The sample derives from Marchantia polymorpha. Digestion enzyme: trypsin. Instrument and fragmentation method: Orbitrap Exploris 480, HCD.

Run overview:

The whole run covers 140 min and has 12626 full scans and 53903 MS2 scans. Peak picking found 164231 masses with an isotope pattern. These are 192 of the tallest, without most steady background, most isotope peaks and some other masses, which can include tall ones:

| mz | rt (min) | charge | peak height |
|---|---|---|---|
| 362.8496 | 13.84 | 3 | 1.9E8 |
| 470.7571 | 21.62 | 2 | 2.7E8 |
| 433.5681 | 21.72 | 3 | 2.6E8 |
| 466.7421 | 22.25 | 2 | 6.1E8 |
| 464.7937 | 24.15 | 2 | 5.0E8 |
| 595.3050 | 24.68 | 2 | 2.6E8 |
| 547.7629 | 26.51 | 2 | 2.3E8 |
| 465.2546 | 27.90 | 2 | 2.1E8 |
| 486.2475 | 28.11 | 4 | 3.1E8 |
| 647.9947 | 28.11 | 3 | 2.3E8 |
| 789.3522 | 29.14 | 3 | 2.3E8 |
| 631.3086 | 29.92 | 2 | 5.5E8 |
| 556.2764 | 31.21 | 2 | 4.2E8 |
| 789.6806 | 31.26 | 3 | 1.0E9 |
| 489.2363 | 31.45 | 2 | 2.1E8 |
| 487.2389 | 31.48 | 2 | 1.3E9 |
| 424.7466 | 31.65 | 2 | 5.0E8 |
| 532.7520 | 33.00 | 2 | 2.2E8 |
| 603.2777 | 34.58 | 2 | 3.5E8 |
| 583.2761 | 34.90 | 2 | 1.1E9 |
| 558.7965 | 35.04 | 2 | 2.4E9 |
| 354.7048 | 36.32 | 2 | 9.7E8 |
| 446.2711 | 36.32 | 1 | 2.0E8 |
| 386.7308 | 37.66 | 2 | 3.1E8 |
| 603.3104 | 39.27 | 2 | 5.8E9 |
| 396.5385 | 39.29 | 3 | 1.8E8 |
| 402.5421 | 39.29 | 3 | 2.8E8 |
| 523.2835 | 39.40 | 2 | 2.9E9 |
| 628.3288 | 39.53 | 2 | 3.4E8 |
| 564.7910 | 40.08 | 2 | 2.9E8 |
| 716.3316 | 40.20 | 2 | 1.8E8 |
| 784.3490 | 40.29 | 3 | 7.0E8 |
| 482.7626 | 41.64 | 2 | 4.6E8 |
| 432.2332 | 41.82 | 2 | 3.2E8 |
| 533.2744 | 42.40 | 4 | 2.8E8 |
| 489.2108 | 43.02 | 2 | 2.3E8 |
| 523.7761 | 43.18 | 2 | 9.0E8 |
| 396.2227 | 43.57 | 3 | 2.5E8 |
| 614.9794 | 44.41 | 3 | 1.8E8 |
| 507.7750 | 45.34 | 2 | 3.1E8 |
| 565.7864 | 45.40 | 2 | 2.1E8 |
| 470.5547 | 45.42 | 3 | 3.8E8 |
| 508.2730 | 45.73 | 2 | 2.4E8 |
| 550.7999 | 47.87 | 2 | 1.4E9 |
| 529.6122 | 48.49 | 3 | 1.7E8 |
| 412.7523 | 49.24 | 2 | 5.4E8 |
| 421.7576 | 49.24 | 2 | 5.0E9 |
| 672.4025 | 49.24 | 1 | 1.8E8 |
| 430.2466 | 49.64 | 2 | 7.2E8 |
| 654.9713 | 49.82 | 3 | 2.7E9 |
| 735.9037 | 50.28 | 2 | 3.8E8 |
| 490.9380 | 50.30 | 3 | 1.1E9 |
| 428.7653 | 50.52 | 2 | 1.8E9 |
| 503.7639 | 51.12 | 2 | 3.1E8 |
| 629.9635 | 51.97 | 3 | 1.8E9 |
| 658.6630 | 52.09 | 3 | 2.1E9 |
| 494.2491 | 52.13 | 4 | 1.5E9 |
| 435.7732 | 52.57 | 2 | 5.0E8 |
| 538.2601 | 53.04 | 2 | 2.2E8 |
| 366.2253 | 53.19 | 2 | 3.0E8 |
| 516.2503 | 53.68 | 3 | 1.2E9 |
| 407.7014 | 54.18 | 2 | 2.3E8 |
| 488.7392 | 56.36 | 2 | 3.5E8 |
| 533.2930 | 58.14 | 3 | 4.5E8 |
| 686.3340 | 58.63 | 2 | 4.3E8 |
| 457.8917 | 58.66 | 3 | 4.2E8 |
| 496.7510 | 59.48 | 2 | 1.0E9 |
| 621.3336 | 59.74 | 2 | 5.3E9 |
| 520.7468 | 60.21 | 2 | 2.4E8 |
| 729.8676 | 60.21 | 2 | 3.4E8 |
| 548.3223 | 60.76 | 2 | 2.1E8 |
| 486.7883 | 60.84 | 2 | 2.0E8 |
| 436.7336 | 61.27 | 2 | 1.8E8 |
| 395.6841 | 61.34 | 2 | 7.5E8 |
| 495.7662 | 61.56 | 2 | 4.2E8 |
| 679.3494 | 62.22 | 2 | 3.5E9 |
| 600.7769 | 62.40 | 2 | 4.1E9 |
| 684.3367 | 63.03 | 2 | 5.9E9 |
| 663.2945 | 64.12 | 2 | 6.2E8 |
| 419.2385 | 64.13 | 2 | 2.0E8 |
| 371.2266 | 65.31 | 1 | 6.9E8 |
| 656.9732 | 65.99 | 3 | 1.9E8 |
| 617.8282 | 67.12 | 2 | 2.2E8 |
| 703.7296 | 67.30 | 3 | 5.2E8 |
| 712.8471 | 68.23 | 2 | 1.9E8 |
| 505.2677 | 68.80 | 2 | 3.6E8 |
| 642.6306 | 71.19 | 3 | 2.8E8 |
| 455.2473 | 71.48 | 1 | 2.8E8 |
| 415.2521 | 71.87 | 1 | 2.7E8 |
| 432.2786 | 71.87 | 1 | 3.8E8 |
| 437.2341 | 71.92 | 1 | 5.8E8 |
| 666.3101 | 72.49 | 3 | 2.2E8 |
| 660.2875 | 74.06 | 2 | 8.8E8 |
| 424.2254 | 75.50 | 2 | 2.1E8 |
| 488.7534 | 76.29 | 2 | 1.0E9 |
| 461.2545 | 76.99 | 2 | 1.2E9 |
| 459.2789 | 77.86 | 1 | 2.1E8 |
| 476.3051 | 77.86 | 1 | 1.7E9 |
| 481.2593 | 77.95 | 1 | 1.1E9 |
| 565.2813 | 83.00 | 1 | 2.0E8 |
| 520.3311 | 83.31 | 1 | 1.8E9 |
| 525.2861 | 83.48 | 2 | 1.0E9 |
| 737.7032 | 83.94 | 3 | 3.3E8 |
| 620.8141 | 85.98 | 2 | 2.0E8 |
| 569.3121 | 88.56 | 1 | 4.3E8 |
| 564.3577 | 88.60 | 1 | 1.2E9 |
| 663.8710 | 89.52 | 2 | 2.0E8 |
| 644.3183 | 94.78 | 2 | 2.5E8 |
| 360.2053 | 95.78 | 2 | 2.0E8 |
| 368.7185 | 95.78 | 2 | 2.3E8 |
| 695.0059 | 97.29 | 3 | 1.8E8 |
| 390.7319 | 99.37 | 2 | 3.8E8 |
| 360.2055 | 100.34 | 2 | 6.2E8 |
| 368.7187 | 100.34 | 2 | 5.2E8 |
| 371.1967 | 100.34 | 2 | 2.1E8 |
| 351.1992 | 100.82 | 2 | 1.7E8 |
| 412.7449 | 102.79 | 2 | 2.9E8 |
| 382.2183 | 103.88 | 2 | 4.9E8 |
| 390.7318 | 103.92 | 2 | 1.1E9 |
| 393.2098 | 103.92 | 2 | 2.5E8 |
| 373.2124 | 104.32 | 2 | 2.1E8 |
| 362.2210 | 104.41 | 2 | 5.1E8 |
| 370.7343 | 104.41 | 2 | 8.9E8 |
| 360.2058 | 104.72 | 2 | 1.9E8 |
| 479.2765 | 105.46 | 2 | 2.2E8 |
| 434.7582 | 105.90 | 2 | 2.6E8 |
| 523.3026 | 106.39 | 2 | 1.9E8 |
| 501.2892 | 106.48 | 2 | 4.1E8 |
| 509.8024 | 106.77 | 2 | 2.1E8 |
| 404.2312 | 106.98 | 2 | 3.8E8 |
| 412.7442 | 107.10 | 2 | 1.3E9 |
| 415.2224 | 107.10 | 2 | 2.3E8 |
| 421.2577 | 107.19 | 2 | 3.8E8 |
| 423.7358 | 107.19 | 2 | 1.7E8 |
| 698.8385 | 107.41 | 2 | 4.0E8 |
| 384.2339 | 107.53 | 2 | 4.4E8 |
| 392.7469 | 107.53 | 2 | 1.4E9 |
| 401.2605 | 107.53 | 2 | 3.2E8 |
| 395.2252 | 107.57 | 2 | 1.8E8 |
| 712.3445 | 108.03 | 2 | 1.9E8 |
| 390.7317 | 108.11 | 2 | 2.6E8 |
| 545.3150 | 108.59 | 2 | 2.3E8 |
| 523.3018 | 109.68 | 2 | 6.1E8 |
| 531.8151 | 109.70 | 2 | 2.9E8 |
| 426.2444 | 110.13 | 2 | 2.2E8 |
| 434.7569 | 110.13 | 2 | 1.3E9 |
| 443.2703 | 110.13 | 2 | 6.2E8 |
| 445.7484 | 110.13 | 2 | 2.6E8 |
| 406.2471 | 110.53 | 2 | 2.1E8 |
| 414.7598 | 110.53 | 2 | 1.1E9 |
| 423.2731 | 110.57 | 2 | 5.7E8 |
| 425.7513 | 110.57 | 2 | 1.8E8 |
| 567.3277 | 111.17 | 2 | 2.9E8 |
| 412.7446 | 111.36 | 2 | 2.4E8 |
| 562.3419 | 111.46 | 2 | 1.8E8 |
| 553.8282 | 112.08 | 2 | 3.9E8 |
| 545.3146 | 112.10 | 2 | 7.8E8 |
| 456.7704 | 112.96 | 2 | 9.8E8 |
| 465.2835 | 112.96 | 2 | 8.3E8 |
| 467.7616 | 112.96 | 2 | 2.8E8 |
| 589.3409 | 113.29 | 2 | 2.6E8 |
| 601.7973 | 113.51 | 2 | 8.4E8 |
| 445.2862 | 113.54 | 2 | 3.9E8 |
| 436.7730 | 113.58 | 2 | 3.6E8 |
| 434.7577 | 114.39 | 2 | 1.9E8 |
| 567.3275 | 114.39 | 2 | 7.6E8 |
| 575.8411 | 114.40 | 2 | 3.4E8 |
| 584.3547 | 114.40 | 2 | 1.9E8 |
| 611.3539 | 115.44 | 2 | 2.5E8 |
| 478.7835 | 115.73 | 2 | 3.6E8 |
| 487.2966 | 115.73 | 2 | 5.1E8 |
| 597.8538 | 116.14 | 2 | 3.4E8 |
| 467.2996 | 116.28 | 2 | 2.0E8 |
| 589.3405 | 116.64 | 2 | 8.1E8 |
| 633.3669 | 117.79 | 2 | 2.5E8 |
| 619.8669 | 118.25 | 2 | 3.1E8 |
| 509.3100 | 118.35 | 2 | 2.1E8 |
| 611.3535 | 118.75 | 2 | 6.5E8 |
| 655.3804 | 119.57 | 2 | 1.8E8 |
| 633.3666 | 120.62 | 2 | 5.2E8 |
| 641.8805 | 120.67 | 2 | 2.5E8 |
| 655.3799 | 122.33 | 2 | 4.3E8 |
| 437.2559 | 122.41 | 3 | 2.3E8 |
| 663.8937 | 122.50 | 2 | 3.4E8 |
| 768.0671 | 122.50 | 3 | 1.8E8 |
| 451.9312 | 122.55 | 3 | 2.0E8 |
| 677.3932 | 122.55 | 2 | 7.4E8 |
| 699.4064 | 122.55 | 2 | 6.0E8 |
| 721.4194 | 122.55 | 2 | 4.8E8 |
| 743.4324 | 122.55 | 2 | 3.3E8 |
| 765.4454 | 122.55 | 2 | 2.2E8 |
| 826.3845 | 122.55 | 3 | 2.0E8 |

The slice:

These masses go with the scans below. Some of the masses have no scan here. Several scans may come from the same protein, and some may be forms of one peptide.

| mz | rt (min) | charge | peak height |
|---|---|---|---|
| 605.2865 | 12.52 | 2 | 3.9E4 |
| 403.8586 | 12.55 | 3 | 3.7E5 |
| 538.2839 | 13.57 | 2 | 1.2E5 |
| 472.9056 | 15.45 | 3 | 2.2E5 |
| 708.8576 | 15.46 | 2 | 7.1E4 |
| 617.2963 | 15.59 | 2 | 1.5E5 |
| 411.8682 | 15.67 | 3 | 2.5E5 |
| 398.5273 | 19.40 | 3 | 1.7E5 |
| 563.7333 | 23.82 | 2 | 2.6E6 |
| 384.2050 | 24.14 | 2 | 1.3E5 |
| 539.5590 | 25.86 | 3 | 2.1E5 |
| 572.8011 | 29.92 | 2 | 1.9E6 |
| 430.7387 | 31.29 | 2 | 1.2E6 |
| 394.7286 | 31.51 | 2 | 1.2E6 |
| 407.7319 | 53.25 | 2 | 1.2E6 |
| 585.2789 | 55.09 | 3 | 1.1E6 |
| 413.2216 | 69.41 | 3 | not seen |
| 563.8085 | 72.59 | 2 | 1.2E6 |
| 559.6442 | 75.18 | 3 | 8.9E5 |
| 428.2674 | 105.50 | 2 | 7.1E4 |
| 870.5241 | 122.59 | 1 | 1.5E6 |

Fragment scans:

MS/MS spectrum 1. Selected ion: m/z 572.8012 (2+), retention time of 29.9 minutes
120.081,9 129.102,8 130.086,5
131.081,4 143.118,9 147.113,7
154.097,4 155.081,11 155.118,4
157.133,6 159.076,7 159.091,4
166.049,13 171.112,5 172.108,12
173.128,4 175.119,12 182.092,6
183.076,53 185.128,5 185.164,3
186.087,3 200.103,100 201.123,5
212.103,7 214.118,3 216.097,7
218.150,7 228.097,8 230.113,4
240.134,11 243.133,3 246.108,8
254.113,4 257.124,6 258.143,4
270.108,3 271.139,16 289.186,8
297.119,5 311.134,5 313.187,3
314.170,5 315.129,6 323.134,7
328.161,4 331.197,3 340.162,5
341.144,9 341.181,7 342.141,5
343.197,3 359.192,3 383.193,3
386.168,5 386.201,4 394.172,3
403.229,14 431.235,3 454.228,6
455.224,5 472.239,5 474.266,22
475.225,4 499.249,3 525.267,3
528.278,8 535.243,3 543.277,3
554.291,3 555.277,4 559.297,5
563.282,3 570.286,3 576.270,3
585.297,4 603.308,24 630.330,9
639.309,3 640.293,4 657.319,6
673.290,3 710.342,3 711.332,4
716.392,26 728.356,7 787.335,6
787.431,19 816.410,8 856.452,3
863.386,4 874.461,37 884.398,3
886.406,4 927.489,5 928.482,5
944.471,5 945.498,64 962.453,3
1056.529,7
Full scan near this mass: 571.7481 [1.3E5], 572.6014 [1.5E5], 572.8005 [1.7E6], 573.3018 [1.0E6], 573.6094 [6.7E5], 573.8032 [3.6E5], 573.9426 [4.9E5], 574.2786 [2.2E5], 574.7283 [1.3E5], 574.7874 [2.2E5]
Potential peptides: {"AQASALEANAAK": "99%"}
Protein: Malate dehydrogenase (AXG93_2557s1030, A0A176WUC7)
What each peak is: 147.113 is y1, 218.150 is y2, 289.186 is y3, 403.229 is y4, 474.266 is y5, 603.308 is y6, 716.392 is y7, 787.431 is y8, 874.461 is y9, 945.498 is y10, 200.103 is b2, 271.139 is b3, 129.102 is y1-H2O, 130.086 is y1-NH3, 201.123 is y2-NH3, 386.201 is y4-NH3, 585.297 is y6-H2O, 856.452 is y9-H2O, 927.489 is y10-H2O, 1056.529 is y11-NH3, 528.278 is y11-H2O(2+), 182.092 is b2-H2O, 183.076 is b2-NH3, 254.113 is b3-NH3, 340.162 is b4-H2O, 341.144 is b4-NH3, 525.267 is b6-NH3, 172.108 is a2, 131.081 is internal AS-CO, 157.133 is internal AL-CO, 159.076 is internal AS, 185.128 is internal AL, 186.087 is internal AN, 212.103 is internal ASA-H2O, 230.113 is internal ASA, 243.133 is internal LE, 257.124 is internal ANA, 297.119 is internal EAN-H2O, 314.170 is internal ALE, 315.129 is internal EAN, 328.161 is internal ANAA, 343.197 is internal ASAL, 386.168 is internal EANA

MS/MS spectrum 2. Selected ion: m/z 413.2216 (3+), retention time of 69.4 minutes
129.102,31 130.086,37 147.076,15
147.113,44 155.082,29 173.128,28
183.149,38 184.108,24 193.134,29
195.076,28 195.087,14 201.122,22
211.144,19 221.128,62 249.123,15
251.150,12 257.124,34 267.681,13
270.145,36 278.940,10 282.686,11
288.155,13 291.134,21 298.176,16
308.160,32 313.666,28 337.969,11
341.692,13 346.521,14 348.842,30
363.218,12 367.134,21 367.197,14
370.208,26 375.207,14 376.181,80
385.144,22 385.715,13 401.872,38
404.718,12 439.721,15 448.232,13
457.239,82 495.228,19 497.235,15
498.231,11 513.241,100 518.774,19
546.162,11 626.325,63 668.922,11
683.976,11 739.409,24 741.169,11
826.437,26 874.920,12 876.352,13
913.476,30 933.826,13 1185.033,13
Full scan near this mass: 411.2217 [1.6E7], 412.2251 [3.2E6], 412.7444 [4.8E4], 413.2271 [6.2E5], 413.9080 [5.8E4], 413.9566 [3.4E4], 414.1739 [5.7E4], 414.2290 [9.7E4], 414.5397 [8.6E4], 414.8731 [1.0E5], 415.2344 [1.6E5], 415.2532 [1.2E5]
Potential peptides: {"NPLSSLLHGGDK": "99%"}
Protein: Dehydrin (MARPO_0055s0056, A0A2R6WVA7)
What each peak is: 147.113 is y1, 376.181 is y4, 513.241 is y5, 257.124 is y5(2+), 626.325 is y6, 313.666 is y6(2+), 739.409 is y7, 370.208 is y7(2+), 826.437 is y8, 913.476 is y9, 457.239 is y9(2+), 375.207 is y11(3+), 129.102 is y1-H2O, 130.086 is y1-NH3, 495.228 is y5-H2O, 404.718 is y8-H2O(2+), 448.232 is y9-H2O(2+), 195.076 is b2-NH3, 308.160 is b3-NH3, 184.108 is a2, 173.128 is internal LS-CO, 183.149 is internal PL-CO, 195.087 is internal HG, 201.122 is internal LS, 211.144 is internal PL, 251.150 is internal LH, 270.145 is internal LSS-H2O, 288.155 is internal LSS, 298.176 is internal PLS, 367.134 is internal HGGD

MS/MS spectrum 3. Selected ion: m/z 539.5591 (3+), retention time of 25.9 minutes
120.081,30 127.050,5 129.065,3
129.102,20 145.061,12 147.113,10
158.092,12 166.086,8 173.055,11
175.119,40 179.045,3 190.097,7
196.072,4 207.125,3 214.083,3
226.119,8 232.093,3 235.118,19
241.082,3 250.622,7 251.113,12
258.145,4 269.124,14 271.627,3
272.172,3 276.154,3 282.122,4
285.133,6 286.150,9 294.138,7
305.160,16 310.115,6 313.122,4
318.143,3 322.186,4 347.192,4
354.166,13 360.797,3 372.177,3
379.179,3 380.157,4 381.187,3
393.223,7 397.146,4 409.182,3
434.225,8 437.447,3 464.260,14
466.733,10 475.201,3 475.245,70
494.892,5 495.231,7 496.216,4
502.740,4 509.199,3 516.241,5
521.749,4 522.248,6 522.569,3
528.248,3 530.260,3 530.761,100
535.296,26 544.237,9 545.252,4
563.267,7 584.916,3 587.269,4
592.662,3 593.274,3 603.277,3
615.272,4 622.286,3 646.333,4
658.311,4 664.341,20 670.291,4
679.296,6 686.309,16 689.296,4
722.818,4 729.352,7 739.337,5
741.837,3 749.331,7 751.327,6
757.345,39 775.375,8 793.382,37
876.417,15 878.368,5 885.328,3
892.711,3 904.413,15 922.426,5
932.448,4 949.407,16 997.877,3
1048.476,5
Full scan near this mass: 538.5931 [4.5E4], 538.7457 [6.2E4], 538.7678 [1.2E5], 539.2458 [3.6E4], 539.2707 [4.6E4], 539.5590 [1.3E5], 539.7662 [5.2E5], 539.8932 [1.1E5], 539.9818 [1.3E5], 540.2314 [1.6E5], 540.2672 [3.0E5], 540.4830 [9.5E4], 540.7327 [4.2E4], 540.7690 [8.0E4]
Potential peptides: {"DGSN[Deamidated]GHVAEGEESAEK": "85%"}
Protein: Uncharacterized protein (AXG93_4620s2180, A0A176VYD1)
What each peak is: 147.113 is y1, 276.154 is y2, 347.192 is y3, 434.225 is y4, 563.267 is y5, 749.331 is y7, 878.368 is y8, 949.407 is y9, 475.201 is y9(2+), 1048.476 is y10, 593.274 is y11(2+), 679.296 is y13(2+), 722.818 is y14(2+), 751.327 is y15(2+), 173.055 is b2, 129.102 is y1-H2O, 258.145 is y2-H2O, 545.252 is y5-H2O, 670.291 is y13-H2O(2+), 145.061 is a2, 232.093 is a3

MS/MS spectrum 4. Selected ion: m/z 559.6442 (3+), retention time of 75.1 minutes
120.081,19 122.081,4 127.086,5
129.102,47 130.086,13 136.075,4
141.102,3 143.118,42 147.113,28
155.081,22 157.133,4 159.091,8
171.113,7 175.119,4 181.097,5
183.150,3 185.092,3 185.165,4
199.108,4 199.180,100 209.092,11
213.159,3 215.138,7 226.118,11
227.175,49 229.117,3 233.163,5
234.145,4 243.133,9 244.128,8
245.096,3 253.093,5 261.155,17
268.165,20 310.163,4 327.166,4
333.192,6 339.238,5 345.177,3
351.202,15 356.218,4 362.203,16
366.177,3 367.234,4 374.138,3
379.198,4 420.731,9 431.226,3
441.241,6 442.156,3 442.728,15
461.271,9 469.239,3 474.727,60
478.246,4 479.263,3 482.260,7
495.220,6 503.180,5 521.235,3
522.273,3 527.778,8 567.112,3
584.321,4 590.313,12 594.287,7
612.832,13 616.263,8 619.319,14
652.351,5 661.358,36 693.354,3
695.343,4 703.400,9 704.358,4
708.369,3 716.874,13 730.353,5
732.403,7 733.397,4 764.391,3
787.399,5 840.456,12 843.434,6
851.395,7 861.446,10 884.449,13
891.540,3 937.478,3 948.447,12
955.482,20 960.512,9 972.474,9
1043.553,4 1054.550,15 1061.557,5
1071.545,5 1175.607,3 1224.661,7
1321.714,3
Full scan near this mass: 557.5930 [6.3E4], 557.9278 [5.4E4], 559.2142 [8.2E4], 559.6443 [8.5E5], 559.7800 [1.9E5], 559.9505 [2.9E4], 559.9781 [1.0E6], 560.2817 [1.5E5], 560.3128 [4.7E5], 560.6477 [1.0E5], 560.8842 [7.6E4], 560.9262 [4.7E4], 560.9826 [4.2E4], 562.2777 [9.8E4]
Potential peptides: {"LLEPGLVDHIEVTNK": "99%"}
Protein: AAA+ ATPase domain-containing protein (Mp_3g02030, A0AAF6AWH5)
What each peak is: 147.113 is y1, 261.155 is y2, 362.203 is y3, 461.271 is y4, 590.313 is y5, 703.400 is y6, 840.456 is y7, 420.731 is y7(2+), 955.482 is y8, 478.246 is y8(2+), 1054.550 is y9, 527.778 is y9(2+), 584.321 is y10(2+), 1224.661 is y11, 612.832 is y11(2+), 1321.714 is y12, 661.358 is y12(2+), 441.241 is y12(3+), 227.175 is b2, 356.218 is b3, 129.102 is y1-H2O, 130.086 is y1-NH3, 244.128 is y2-NH3, 345.177 is y3-NH3, 937.478 is y8-H2O, 469.239 is y8-H2O(2+), 652.351 is y12-H2O(2+), 716.874 is y13-H2O(2+), 199.180 is a2, 127.086 is internal PG-CO, 143.118 is internal GL-CO, 155.081 is internal PG, 171.113 is internal GL, 185.165 is internal LV-CO, 213.159 is internal LV, 215.138 is internal LE-CO, 229.117 is internal EV, 243.133 is internal LE, 253.093 is internal DH, 268.165 is internal PGL, 366.177 is internal DHI, 367.234 is internal PGLV, 479.263 is internal HIEV, 482.260 is internal PGLVD, 495.220 is internal DHIE, 619.319 is internal PGLVDH

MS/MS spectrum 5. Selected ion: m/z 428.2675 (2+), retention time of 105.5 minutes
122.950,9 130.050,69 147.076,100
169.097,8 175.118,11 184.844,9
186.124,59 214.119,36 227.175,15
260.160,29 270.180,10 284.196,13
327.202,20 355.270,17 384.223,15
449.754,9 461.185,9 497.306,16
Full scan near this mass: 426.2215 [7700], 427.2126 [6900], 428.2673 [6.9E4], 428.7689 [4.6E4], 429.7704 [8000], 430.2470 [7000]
Potential peptides: {"NVLLGVLQ": "98%"}
Protein: Uncharacterized protein (AXG93_2018s1110, A0A176WDF3)
What each peak is: 147.076 is y1, 260.160 is y2, 214.119 is b2, 327.202 is b3, 497.306 is b5, 130.050 is y1-NH3, 186.124 is a2, 227.175 is internal LL, 270.180 is internal LGV, 284.196 is internal LLG

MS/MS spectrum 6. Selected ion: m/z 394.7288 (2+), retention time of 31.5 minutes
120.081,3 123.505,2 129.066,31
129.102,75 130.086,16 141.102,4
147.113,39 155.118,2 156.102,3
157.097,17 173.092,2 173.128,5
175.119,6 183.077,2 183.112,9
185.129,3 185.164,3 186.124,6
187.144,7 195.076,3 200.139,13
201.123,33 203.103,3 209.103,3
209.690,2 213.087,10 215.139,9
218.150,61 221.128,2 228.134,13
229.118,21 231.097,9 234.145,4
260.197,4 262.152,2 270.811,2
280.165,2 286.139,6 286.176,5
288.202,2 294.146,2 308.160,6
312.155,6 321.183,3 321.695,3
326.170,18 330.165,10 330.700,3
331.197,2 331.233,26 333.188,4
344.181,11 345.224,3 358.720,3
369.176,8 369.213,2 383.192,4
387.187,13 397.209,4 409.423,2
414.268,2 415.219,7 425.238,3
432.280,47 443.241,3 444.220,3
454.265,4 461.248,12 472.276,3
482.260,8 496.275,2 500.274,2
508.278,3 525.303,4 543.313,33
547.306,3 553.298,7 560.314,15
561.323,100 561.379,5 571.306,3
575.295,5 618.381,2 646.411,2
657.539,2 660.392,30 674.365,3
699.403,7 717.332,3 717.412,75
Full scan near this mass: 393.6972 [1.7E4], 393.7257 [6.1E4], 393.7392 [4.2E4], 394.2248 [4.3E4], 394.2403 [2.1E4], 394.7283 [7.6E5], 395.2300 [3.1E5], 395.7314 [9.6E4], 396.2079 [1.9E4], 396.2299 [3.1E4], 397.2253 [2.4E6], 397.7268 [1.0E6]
Potential peptides: {"AGVETLAK": "99%"}
Protein: AAA+ ATPase domain-containing protein (Mp_3g02030, A0AAF6AWH5)
What each peak is: 147.113 is y1, 218.150 is y2, 331.233 is y3, 432.280 is y4, 561.323 is y5, 660.392 is y6, 330.700 is y6(2+), 717.412 is y7, 129.066 is b2, 228.134 is b3, 571.306 is b6, 129.102 is y1-H2O, 130.086 is y1-NH3, 201.123 is y2-NH3, 414.268 is y4-H2O, 543.313 is y5-H2O, 321.695 is y6-H2O(2+), 699.403 is y7-H2O, 553.298 is b6-H2O, 200.139 is a3, 157.097 is internal GV, 185.129 is internal LA, 187.144 is internal TL-CO, 203.103 is internal ET-CO, 213.087 is internal ET-H2O, 215.139 is internal TL, 229.118 is internal VE, 231.097 is internal ET, 286.139 is internal GVE, 286.176 is internal TLA, 312.155 is internal VET-H2O, 326.170 is internal ETL-H2O, 330.165 is internal VET, 344.181 is internal ETL, 387.187 is internal GVET, 415.219 is internal ETLA

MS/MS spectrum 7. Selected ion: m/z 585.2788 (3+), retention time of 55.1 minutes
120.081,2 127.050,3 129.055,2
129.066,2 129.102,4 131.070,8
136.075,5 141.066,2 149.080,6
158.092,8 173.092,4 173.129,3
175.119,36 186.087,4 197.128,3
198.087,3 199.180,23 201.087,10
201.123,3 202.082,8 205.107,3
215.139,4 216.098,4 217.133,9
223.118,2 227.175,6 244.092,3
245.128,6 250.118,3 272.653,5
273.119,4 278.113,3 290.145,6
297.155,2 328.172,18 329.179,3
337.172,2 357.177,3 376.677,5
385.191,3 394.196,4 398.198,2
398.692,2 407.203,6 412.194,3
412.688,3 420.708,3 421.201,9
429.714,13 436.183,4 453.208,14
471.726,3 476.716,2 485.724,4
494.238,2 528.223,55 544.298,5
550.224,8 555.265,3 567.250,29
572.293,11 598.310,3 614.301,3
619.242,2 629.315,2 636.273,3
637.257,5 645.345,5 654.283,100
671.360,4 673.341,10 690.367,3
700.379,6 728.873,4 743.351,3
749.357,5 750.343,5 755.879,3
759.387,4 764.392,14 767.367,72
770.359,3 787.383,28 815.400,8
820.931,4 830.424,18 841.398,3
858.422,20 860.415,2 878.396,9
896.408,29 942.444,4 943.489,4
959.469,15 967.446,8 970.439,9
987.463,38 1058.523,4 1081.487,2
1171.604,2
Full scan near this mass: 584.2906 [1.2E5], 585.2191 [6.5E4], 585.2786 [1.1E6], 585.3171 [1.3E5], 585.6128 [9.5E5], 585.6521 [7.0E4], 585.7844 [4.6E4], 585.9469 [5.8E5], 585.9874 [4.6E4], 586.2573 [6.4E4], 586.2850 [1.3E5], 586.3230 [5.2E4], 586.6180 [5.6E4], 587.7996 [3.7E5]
Potential peptides: {"GNRPFTNAELSNYDR": "99%"}
Protein: AAA+ ATPase domain-containing protein (Mp_3g02030, A0AAF6AWH5)
What each peak is: 175.119 is y1, 290.145 is y2, 453.208 is y3, 567.250 is y4, 654.283 is y5, 767.367 is y6, 896.408 is y7, 967.446 is y8, 1081.487 is y9, 328.172 is b3, 572.293 is b5, 673.341 is b6, 337.172 is b6(2+), 787.383 is b7, 394.196 is b7(2+), 858.422 is b8, 429.714 is b8(2+), 987.463 is b9, 494.238 is b9(2+), 158.092 is y1-NH3, 273.119 is y2-NH3, 436.183 is y3-NH3, 550.224 is y4-NH3, 636.273 is y5-H2O, 637.257 is y5-NH3, 749.357 is y6-H2O, 750.343 is y6-NH3, 878.396 is y7-H2O, 555.265 is b5-NH3, 770.359 is b7-NH3, 385.191 is b7-H2O(2+), 841.398 is b8-NH3, 420.708 is b8-H2O(2+), 421.201 is b8-NH3(2+), 970.439 is b9-NH3, 485.724 is b9-NH3(2+), 544.298 is a5, 645.345 is a6, 759.387 is a7, 830.424 is a8, 959.469 is a9, 173.092 is internal AE-CO, 173.129 is internal LS-CO, 186.087 is internal NA, 198.087 is internal TN-H2O, 201.087 is internal AE, 201.123 is internal LS, 202.082 is internal SN, 216.098 is internal TN, 217.133 is internal PF-CO, 245.128 is internal PF, 250.118 is internal NY-CO, 278.113 is internal NY, 120.081 is Imm-F, 136.075 is Imm-Y

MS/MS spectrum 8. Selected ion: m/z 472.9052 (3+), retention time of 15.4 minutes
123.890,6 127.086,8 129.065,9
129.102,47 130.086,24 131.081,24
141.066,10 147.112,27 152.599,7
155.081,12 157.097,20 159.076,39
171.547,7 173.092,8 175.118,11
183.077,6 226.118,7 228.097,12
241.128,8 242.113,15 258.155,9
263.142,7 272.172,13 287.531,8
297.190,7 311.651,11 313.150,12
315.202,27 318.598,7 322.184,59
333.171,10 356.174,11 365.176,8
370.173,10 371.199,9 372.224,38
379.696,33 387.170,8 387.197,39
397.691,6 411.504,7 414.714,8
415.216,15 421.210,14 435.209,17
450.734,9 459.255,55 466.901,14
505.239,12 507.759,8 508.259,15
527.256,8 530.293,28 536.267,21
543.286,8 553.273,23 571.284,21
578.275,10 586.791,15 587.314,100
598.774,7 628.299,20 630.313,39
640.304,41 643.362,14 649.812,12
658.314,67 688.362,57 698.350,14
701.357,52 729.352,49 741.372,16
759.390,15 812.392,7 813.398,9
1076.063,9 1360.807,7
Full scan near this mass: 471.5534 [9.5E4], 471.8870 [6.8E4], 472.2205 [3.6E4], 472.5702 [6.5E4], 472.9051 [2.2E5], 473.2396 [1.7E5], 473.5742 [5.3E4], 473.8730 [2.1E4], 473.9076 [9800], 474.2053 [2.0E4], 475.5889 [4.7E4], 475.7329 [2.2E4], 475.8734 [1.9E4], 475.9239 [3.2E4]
Potential peptides: {"TREPSSATGASGPAK": "99%"}
Protein: Mediator complex subunit 17 (AXG93_1219s1000, A0A176VIQ6)
What each peak is: 147.112 is y1, 315.202 is y3, 372.224 is y4, 459.255 is y5, 530.293 is y6, 587.314 is y7, 688.362 is y8, 258.155 is b2, 387.197 is b3, 571.284 is b5, 658.314 is b6, 729.352 is b7, 365.176 is b7(2+), 129.102 is y1-H2O, 130.086 is y1-NH3, 297.190 is y3-H2O, 371.199 is y9-H2O(2+), 414.714 is y10-H2O(2+), 241.128 is b2-NH3, 370.173 is b3-NH3, 553.273 is b5-H2O, 640.304 is b6-H2O, 356.174 is b7-H2O(2+), 812.392 is b8-H2O, 435.209 is b9-H2O(2+), 543.286 is a5, 701.357 is a7, 466.901 is parent-H2O(3+), 127.086 is internal GP-CO, 129.065 is internal GA, 131.081 is internal SA-CO, 141.066 is internal SA-H2O, 155.081 is internal GP, 159.076 is internal SA, 173.092 is internal AT, 226.118 is internal GPA, 242.113 is internal SGP, 313.150 is internal ASGP

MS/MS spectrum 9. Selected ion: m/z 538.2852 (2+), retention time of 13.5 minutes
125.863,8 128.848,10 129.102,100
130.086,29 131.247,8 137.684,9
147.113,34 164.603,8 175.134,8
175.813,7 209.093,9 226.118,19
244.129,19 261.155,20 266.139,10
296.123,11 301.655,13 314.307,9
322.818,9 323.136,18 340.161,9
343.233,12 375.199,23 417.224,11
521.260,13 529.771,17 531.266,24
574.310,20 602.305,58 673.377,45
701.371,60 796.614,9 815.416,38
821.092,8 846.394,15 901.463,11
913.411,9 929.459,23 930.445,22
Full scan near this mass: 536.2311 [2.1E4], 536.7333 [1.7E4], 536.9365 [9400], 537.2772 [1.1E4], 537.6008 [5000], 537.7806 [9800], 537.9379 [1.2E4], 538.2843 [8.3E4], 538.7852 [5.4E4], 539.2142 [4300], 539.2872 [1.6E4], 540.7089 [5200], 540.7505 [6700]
Potential peptides: {"RPYNAVNNK": "95%"}
Protein: tRNA ligase phosphodiesterase domain-containing protein (Mp_1g05970, A0AAF6AM02)
What each peak is: 147.113 is y1, 261.155 is y2, 375.199 is y3, 417.224 is b3, 531.266 is b4, 266.139 is b4(2+), 602.305 is b5, 301.655 is b5(2+), 701.371 is b6, 815.416 is b7, 929.459 is b8, 129.102 is y1-H2O, 130.086 is y1-NH3, 244.129 is y2-NH3, 574.310 is a5, 673.377 is a6, 901.463 is a8, 529.771 is parent-NH3(2+)

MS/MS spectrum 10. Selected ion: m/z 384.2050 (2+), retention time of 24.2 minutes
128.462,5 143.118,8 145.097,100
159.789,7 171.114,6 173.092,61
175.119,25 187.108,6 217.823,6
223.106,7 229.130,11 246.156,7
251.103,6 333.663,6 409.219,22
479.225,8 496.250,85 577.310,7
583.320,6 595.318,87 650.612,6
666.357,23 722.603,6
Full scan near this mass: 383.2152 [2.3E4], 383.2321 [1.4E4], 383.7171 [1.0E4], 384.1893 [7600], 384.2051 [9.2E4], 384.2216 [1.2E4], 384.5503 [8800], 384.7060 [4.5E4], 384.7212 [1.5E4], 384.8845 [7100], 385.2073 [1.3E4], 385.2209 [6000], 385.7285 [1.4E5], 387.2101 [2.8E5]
Potential peptides: {"TAVSYAR": "99%"}
Protein: Uncharacterized protein (Mp_7g00530, A0AAF6BUS3)
What each peak is: 175.119 is y1, 246.156 is y2, 409.219 is y3, 496.250 is y4, 595.318 is y5, 666.357 is y6, 173.092 is b2, 229.130 is y2-NH3, 479.225 is y4-NH3, 577.310 is y5-H2O, 145.097 is a2, 143.118 is internal AV-CO, 171.114 is internal AV, 187.108 is internal VS, 223.106 is internal SY-CO, 251.103 is internal SY

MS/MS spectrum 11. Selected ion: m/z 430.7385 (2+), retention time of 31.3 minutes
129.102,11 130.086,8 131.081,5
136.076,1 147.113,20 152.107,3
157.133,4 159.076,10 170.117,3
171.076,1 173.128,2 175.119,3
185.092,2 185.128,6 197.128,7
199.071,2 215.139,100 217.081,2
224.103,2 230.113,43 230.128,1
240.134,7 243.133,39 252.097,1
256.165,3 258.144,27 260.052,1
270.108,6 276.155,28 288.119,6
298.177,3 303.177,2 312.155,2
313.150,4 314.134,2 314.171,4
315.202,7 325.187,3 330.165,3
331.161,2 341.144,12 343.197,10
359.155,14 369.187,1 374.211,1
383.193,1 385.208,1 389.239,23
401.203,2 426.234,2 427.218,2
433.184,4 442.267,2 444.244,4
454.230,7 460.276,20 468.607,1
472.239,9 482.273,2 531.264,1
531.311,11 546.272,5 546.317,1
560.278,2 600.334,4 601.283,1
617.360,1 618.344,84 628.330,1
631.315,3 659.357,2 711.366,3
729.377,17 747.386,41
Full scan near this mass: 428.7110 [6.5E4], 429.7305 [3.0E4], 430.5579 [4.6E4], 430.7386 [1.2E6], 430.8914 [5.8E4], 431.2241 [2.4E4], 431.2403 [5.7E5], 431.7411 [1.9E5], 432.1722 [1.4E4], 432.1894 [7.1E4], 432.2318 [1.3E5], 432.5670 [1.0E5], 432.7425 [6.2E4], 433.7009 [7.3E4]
Potential peptides: {"LESAALEK": "99%"}
Protein: Uncharacterized protein (AXG93_4620s2180, A0A176VYD1)
What each peak is: 147.113 is y1, 276.155 is y2, 389.239 is y3, 460.276 is y4, 531.311 is y5, 618.344 is y6, 747.386 is y7, 243.133 is b2, 330.165 is b3, 401.203 is b4, 472.239 is b5, 129.102 is y1-H2O, 130.086 is y1-NH3, 258.144 is y2-H2O, 442.267 is y4-H2O, 600.334 is y6-H2O, 729.377 is y7-H2O, 312.155 is b3-H2O, 383.193 is b4-H2O, 454.230 is b5-H2O, 215.139 is a2, 444.244 is a5, 131.081 is internal SA-CO, 157.133 is internal AL-CO, 159.076 is internal SA, 185.128 is internal AL, 199.071 is internal ES-H2O, 217.081 is internal ES, 230.113 is internal SAA, 256.165 is internal AAL, 270.108 is internal ESA-H2O, 288.119 is internal ESA, 314.171 is internal ALE, 343.197 is internal SAAL, 359.155 is internal ESAA, 385.208 is internal AALE

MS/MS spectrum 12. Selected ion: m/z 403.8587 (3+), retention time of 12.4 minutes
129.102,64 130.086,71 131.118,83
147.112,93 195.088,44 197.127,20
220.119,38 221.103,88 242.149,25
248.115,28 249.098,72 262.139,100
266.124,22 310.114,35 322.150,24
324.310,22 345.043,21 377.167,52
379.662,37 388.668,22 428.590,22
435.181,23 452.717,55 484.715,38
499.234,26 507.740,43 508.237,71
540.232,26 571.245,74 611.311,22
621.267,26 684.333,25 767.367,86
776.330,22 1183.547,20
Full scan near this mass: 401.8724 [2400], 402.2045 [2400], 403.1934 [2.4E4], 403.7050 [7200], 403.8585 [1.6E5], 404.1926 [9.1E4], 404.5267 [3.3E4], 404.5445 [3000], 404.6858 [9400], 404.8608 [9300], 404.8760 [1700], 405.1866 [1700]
Potential peptides: {"IQHM[Oxidation]LGHDDK": "99%"}
Protein: Dehydrin (MARPO_0055s0056, A0A2R6WVA7)
What each peak is: 147.112 is y1, 262.139 is y2, 377.167 is y3, 571.245 is y5, 684.333 is y6, 484.715 is y8(2+), 242.149 is b2, 129.102 is y1-H2O, 130.086 is y1-NH3, 767.367 is y7-CH4SO, 452.717 is y8-CH4SO(2+), 540.232 is y9-NH3(2+), 508.237 is b4-H2O, 310.114 is internal GHD

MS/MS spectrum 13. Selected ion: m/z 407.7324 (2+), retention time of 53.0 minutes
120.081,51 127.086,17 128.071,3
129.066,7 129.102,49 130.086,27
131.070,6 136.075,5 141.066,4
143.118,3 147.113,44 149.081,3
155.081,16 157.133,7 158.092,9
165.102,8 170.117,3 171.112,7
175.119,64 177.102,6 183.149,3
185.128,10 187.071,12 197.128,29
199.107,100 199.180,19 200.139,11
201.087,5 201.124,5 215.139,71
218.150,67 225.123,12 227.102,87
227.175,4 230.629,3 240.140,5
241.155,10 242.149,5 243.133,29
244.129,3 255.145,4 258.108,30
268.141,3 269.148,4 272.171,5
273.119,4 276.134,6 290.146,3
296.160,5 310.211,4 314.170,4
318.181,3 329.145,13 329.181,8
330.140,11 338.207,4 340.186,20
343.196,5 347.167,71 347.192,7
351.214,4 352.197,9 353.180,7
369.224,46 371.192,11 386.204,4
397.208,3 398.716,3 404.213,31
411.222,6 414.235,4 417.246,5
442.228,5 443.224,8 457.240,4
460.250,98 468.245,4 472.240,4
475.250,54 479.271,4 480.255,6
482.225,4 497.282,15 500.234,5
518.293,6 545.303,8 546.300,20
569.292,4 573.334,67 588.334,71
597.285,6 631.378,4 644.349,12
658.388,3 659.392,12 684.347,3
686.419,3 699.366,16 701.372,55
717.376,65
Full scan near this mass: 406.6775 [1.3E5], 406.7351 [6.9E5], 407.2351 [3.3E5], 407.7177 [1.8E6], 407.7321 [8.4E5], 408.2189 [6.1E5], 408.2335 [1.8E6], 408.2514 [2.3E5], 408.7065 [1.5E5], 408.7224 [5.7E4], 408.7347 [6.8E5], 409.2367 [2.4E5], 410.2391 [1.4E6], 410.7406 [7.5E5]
Potential peptides: {"LGFQPPR": "95%"}
Protein: AAA+ ATPase domain-containing protein (Mp_3g02030, A0AAF6AWH5)
What each peak is: 175.119 is y1, 272.171 is y2, 369.224 is y3, 497.282 is y4, 644.349 is y5, 701.372 is y6, 171.112 is b2, 318.181 is b3, 158.092 is y1-NH3, 255.145 is y2-NH3, 351.214 is y3-H2O, 352.197 is y3-NH3, 479.271 is y4-H2O, 480.255 is y4-NH3, 684.347 is y6-NH3, 143.118 is a2, 120.081 is Imm-F

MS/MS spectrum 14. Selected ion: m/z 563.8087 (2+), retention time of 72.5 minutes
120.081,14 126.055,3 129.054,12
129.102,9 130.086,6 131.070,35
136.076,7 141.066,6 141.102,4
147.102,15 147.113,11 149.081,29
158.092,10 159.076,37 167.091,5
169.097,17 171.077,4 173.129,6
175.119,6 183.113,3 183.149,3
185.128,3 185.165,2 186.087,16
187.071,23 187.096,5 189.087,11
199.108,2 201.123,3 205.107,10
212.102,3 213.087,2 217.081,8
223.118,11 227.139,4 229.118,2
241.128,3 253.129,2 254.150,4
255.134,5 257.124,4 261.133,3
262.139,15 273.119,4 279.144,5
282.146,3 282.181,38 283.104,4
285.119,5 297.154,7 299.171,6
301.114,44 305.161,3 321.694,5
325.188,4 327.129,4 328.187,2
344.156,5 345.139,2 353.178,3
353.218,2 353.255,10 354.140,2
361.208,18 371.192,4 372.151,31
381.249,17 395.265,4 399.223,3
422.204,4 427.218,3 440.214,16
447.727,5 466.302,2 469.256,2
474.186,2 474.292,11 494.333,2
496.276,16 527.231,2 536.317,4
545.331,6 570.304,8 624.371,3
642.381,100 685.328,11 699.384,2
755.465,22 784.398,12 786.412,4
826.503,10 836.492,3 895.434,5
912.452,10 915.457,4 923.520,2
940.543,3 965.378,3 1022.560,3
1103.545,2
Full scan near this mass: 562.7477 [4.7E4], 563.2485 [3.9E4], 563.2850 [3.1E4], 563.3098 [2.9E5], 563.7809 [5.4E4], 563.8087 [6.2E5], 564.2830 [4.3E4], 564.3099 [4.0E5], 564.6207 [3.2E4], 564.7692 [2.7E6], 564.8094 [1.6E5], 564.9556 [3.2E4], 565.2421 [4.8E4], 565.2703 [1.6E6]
Potential peptides: {"DANALPALVDK": "99%"}
Protein: tRNA ligase phosphodiesterase domain-containing protein (Mp_1g05970, A0AAF6AM02)
What each peak is: 147.113 is y1, 262.139 is y2, 361.208 is y3, 474.292 is y4, 545.331 is y5, 642.381 is y6, 321.694 is y6(2+), 755.465 is y7, 826.503 is y8, 940.543 is y9, 187.071 is b2, 301.114 is b3, 372.151 is b4, 129.102 is y1-H2O, 130.086 is y1-NH3, 624.371 is y6-H2O, 923.520 is y9-NH3, 283.104 is b3-H2O, 354.140 is b4-H2O, 159.076 is a2, 273.119 is a3, 344.156 is a4, 257.124 is internal ANA, 282.181 is internal ALP, 299.171 is internal NAL, 328.187 is internal LVD, 353.218 is internal ALPA, 381.249 is internal PALV, 395.265 is internal LPAL, 399.223 is internal ALVD, 496.276 is internal PALVD
Looks chimeric with: SEQVDTFFR [z=2] - 175.119 is y1, 217.081 is b2, 345.139 is b3, 469.256 is y3, 570.304 is y4, 685.328 is y5, 784.398 is y6, 912.452 is y7

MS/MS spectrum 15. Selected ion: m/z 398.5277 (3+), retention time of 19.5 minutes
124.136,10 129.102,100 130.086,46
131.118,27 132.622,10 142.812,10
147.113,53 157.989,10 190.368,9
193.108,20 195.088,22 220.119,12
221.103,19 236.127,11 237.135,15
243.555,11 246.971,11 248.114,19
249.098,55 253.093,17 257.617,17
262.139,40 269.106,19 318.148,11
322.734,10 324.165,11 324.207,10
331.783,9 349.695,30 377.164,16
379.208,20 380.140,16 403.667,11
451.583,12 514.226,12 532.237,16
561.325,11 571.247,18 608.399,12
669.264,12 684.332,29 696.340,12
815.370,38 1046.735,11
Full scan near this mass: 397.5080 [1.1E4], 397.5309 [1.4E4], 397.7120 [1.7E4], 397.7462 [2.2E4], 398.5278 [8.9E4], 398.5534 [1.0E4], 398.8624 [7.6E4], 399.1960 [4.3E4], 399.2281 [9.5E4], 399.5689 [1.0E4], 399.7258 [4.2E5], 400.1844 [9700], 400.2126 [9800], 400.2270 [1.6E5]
Compared with scan 12, this peptide measures about 15.99 Da lighter. Recurring here: that scan's y1, y2, y3, y5 and y6.
Potential peptides: {"IQHMLGHDDK": "99%"}
Protein: Dehydrin (MARPO_0055s0056, A0A2R6WVA7)
What each peak is: 147.113 is y1, 262.139 is y2, 377.164 is y3, 514.226 is y4, 257.617 is y4(2+), 571.247 is y5, 684.332 is y6, 815.370 is y7, 318.148 is y8(3+), 379.208 is b3, 129.102 is y1-H2O, 130.086 is y1-NH3, 532.237 is y9-NH3(2+)

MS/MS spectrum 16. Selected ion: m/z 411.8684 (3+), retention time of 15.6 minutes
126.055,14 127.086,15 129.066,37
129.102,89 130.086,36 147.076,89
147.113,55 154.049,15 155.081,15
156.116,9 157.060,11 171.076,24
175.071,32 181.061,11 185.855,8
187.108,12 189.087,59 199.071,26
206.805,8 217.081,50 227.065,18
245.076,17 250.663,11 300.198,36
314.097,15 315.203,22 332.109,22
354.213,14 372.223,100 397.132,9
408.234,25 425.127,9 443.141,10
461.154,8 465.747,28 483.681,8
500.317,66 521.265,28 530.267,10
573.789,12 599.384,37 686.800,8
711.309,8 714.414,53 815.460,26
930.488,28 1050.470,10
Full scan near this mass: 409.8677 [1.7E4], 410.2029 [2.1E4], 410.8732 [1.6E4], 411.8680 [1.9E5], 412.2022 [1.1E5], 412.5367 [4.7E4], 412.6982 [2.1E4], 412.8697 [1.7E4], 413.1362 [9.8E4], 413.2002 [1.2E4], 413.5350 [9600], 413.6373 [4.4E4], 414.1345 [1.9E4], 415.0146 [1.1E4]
Potential peptides: {"SSEDTDVKGPAK": "99%"}
Protein: tRNA ligase phosphodiesterase domain-containing protein (Mp_1g05970, A0AAF6AM02)
What each peak is: 147.113 is y1, 315.203 is y3, 372.223 is y4, 500.317 is y5, 250.663 is y5(2+), 599.384 is y6, 300.198 is y6(2+), 714.414 is y7, 815.460 is y8, 408.234 is y8(2+), 930.488 is y9, 465.747 is y9(2+), 530.267 is y10(2+), 573.789 is y11(2+), 175.071 is b2, 129.102 is y1-H2O, 130.086 is y1-NH3, 354.213 is y4-H2O, 521.265 is y10-H2O(2+), 157.060 is b2-H2O, 147.076 is a2, 127.086 is internal GP-CO, 155.081 is internal GP, 189.087 is internal SE-CO, 199.071 is internal SE-H2O, 217.081 is internal SE, 227.065 is internal ED-H2O, 245.076 is internal ED, 314.097 is internal SED-H2O, 332.109 is internal SED, 461.154 is internal EDTD

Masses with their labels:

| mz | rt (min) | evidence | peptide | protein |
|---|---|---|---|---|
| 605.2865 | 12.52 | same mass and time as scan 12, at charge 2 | IQHM[Oxidation]LGHDDK | Dehydrin (A0A2R6WVA7) |
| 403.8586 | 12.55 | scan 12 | IQHM[Oxidation]LGHDDK | Dehydrin (A0A2R6WVA7) |
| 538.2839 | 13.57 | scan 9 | RPYNAVNNK | tRNA ligase phosphodiesterase domain-containing protein (A0AAF6AM02) |
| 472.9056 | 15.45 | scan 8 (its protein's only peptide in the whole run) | TREPSSATGASGPAK | Mediator complex subunit 17 (A0A176VIQ6) (rests on one peptide) |
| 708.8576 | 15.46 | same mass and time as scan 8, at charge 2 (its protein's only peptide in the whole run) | TREPSSATGASGPAK | Mediator complex subunit 17 (A0A176VIQ6) (rests on one peptide) |
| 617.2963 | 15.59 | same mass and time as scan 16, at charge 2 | SSEDTDVKGPAK | tRNA ligase phosphodiesterase domain-containing protein (A0AAF6AM02) |
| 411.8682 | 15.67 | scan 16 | SSEDTDVKGPAK | tRNA ligase phosphodiesterase domain-containing protein (A0AAF6AM02) |
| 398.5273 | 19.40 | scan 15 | IQHMLGHDDK | Dehydrin (A0A2R6WVA7) |
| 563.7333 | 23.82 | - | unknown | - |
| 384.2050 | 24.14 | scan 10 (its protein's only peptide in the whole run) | TAVSYAR | Uncharacterized protein (A0AAF6BUS3) (rests on one peptide) |
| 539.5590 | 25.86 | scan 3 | DGSN[Deamidated]GHVAEGEESAEK | Uncharacterized protein (A0A176VYD1) |
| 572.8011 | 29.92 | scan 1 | AQASALEANAAK | Malate dehydrogenase (A0A176WUC7) |
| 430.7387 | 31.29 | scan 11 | LESAALEK | Uncharacterized protein (A0A176VYD1) |
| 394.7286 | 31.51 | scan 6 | AGVETLAK | AAA+ ATPase domain-containing protein (A0AAF6AWH5) |
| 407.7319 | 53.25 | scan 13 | LGFQPPR | AAA+ ATPase domain-containing protein (A0AAF6AWH5) |
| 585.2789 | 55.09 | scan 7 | GNRPFTNAELSNYDR | AAA+ ATPase domain-containing protein (A0AAF6AWH5) |
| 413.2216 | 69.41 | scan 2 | NPLSSLLHGGDK | Dehydrin (A0A2R6WVA7) |
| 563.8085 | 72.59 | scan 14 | DANALPALVDK | tRNA ligase phosphodiesterase domain-containing protein (A0AAF6AM02) |
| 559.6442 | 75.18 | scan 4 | LLEPGLVDHIEVTNK | AAA+ ATPase domain-containing protein (A0AAF6AWH5) |
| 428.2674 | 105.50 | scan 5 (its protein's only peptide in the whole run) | NVLLGVLQ | Uncharacterized protein (A0A176WDF3) (rests on one peptide) |
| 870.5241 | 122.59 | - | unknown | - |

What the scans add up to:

- Scans 2, 12 and 15: 2 peptides of Dehydrin (MARPO_0055s0056, A0A2R6WVA7). These scans cover residues 8-17 and 37-48 of its 95 residues.
- Scans 3 and 11: 2 peptides of Uncharacterized protein (AXG93_4620s2180, A0A176VYD1). These scans cover residues 45-52 and 82-97 of its 633 residues.
- Scans 4, 6, 7 and 13: 4 peptides of AAA+ ATPase domain-containing protein (Mp_3g02030, A0AAF6AWH5). These scans cover residues 201-215, 769-776, 794-808 and 811-817 of its 865 residues.
- Scans 9, 14 and 16: 3 peptides of tRNA ligase phosphodiesterase domain-containing protein (Mp_1g05970, A0AAF6AM02). These scans cover residues 63-71, 96-107 and 1104-1114 of its 1135 residues.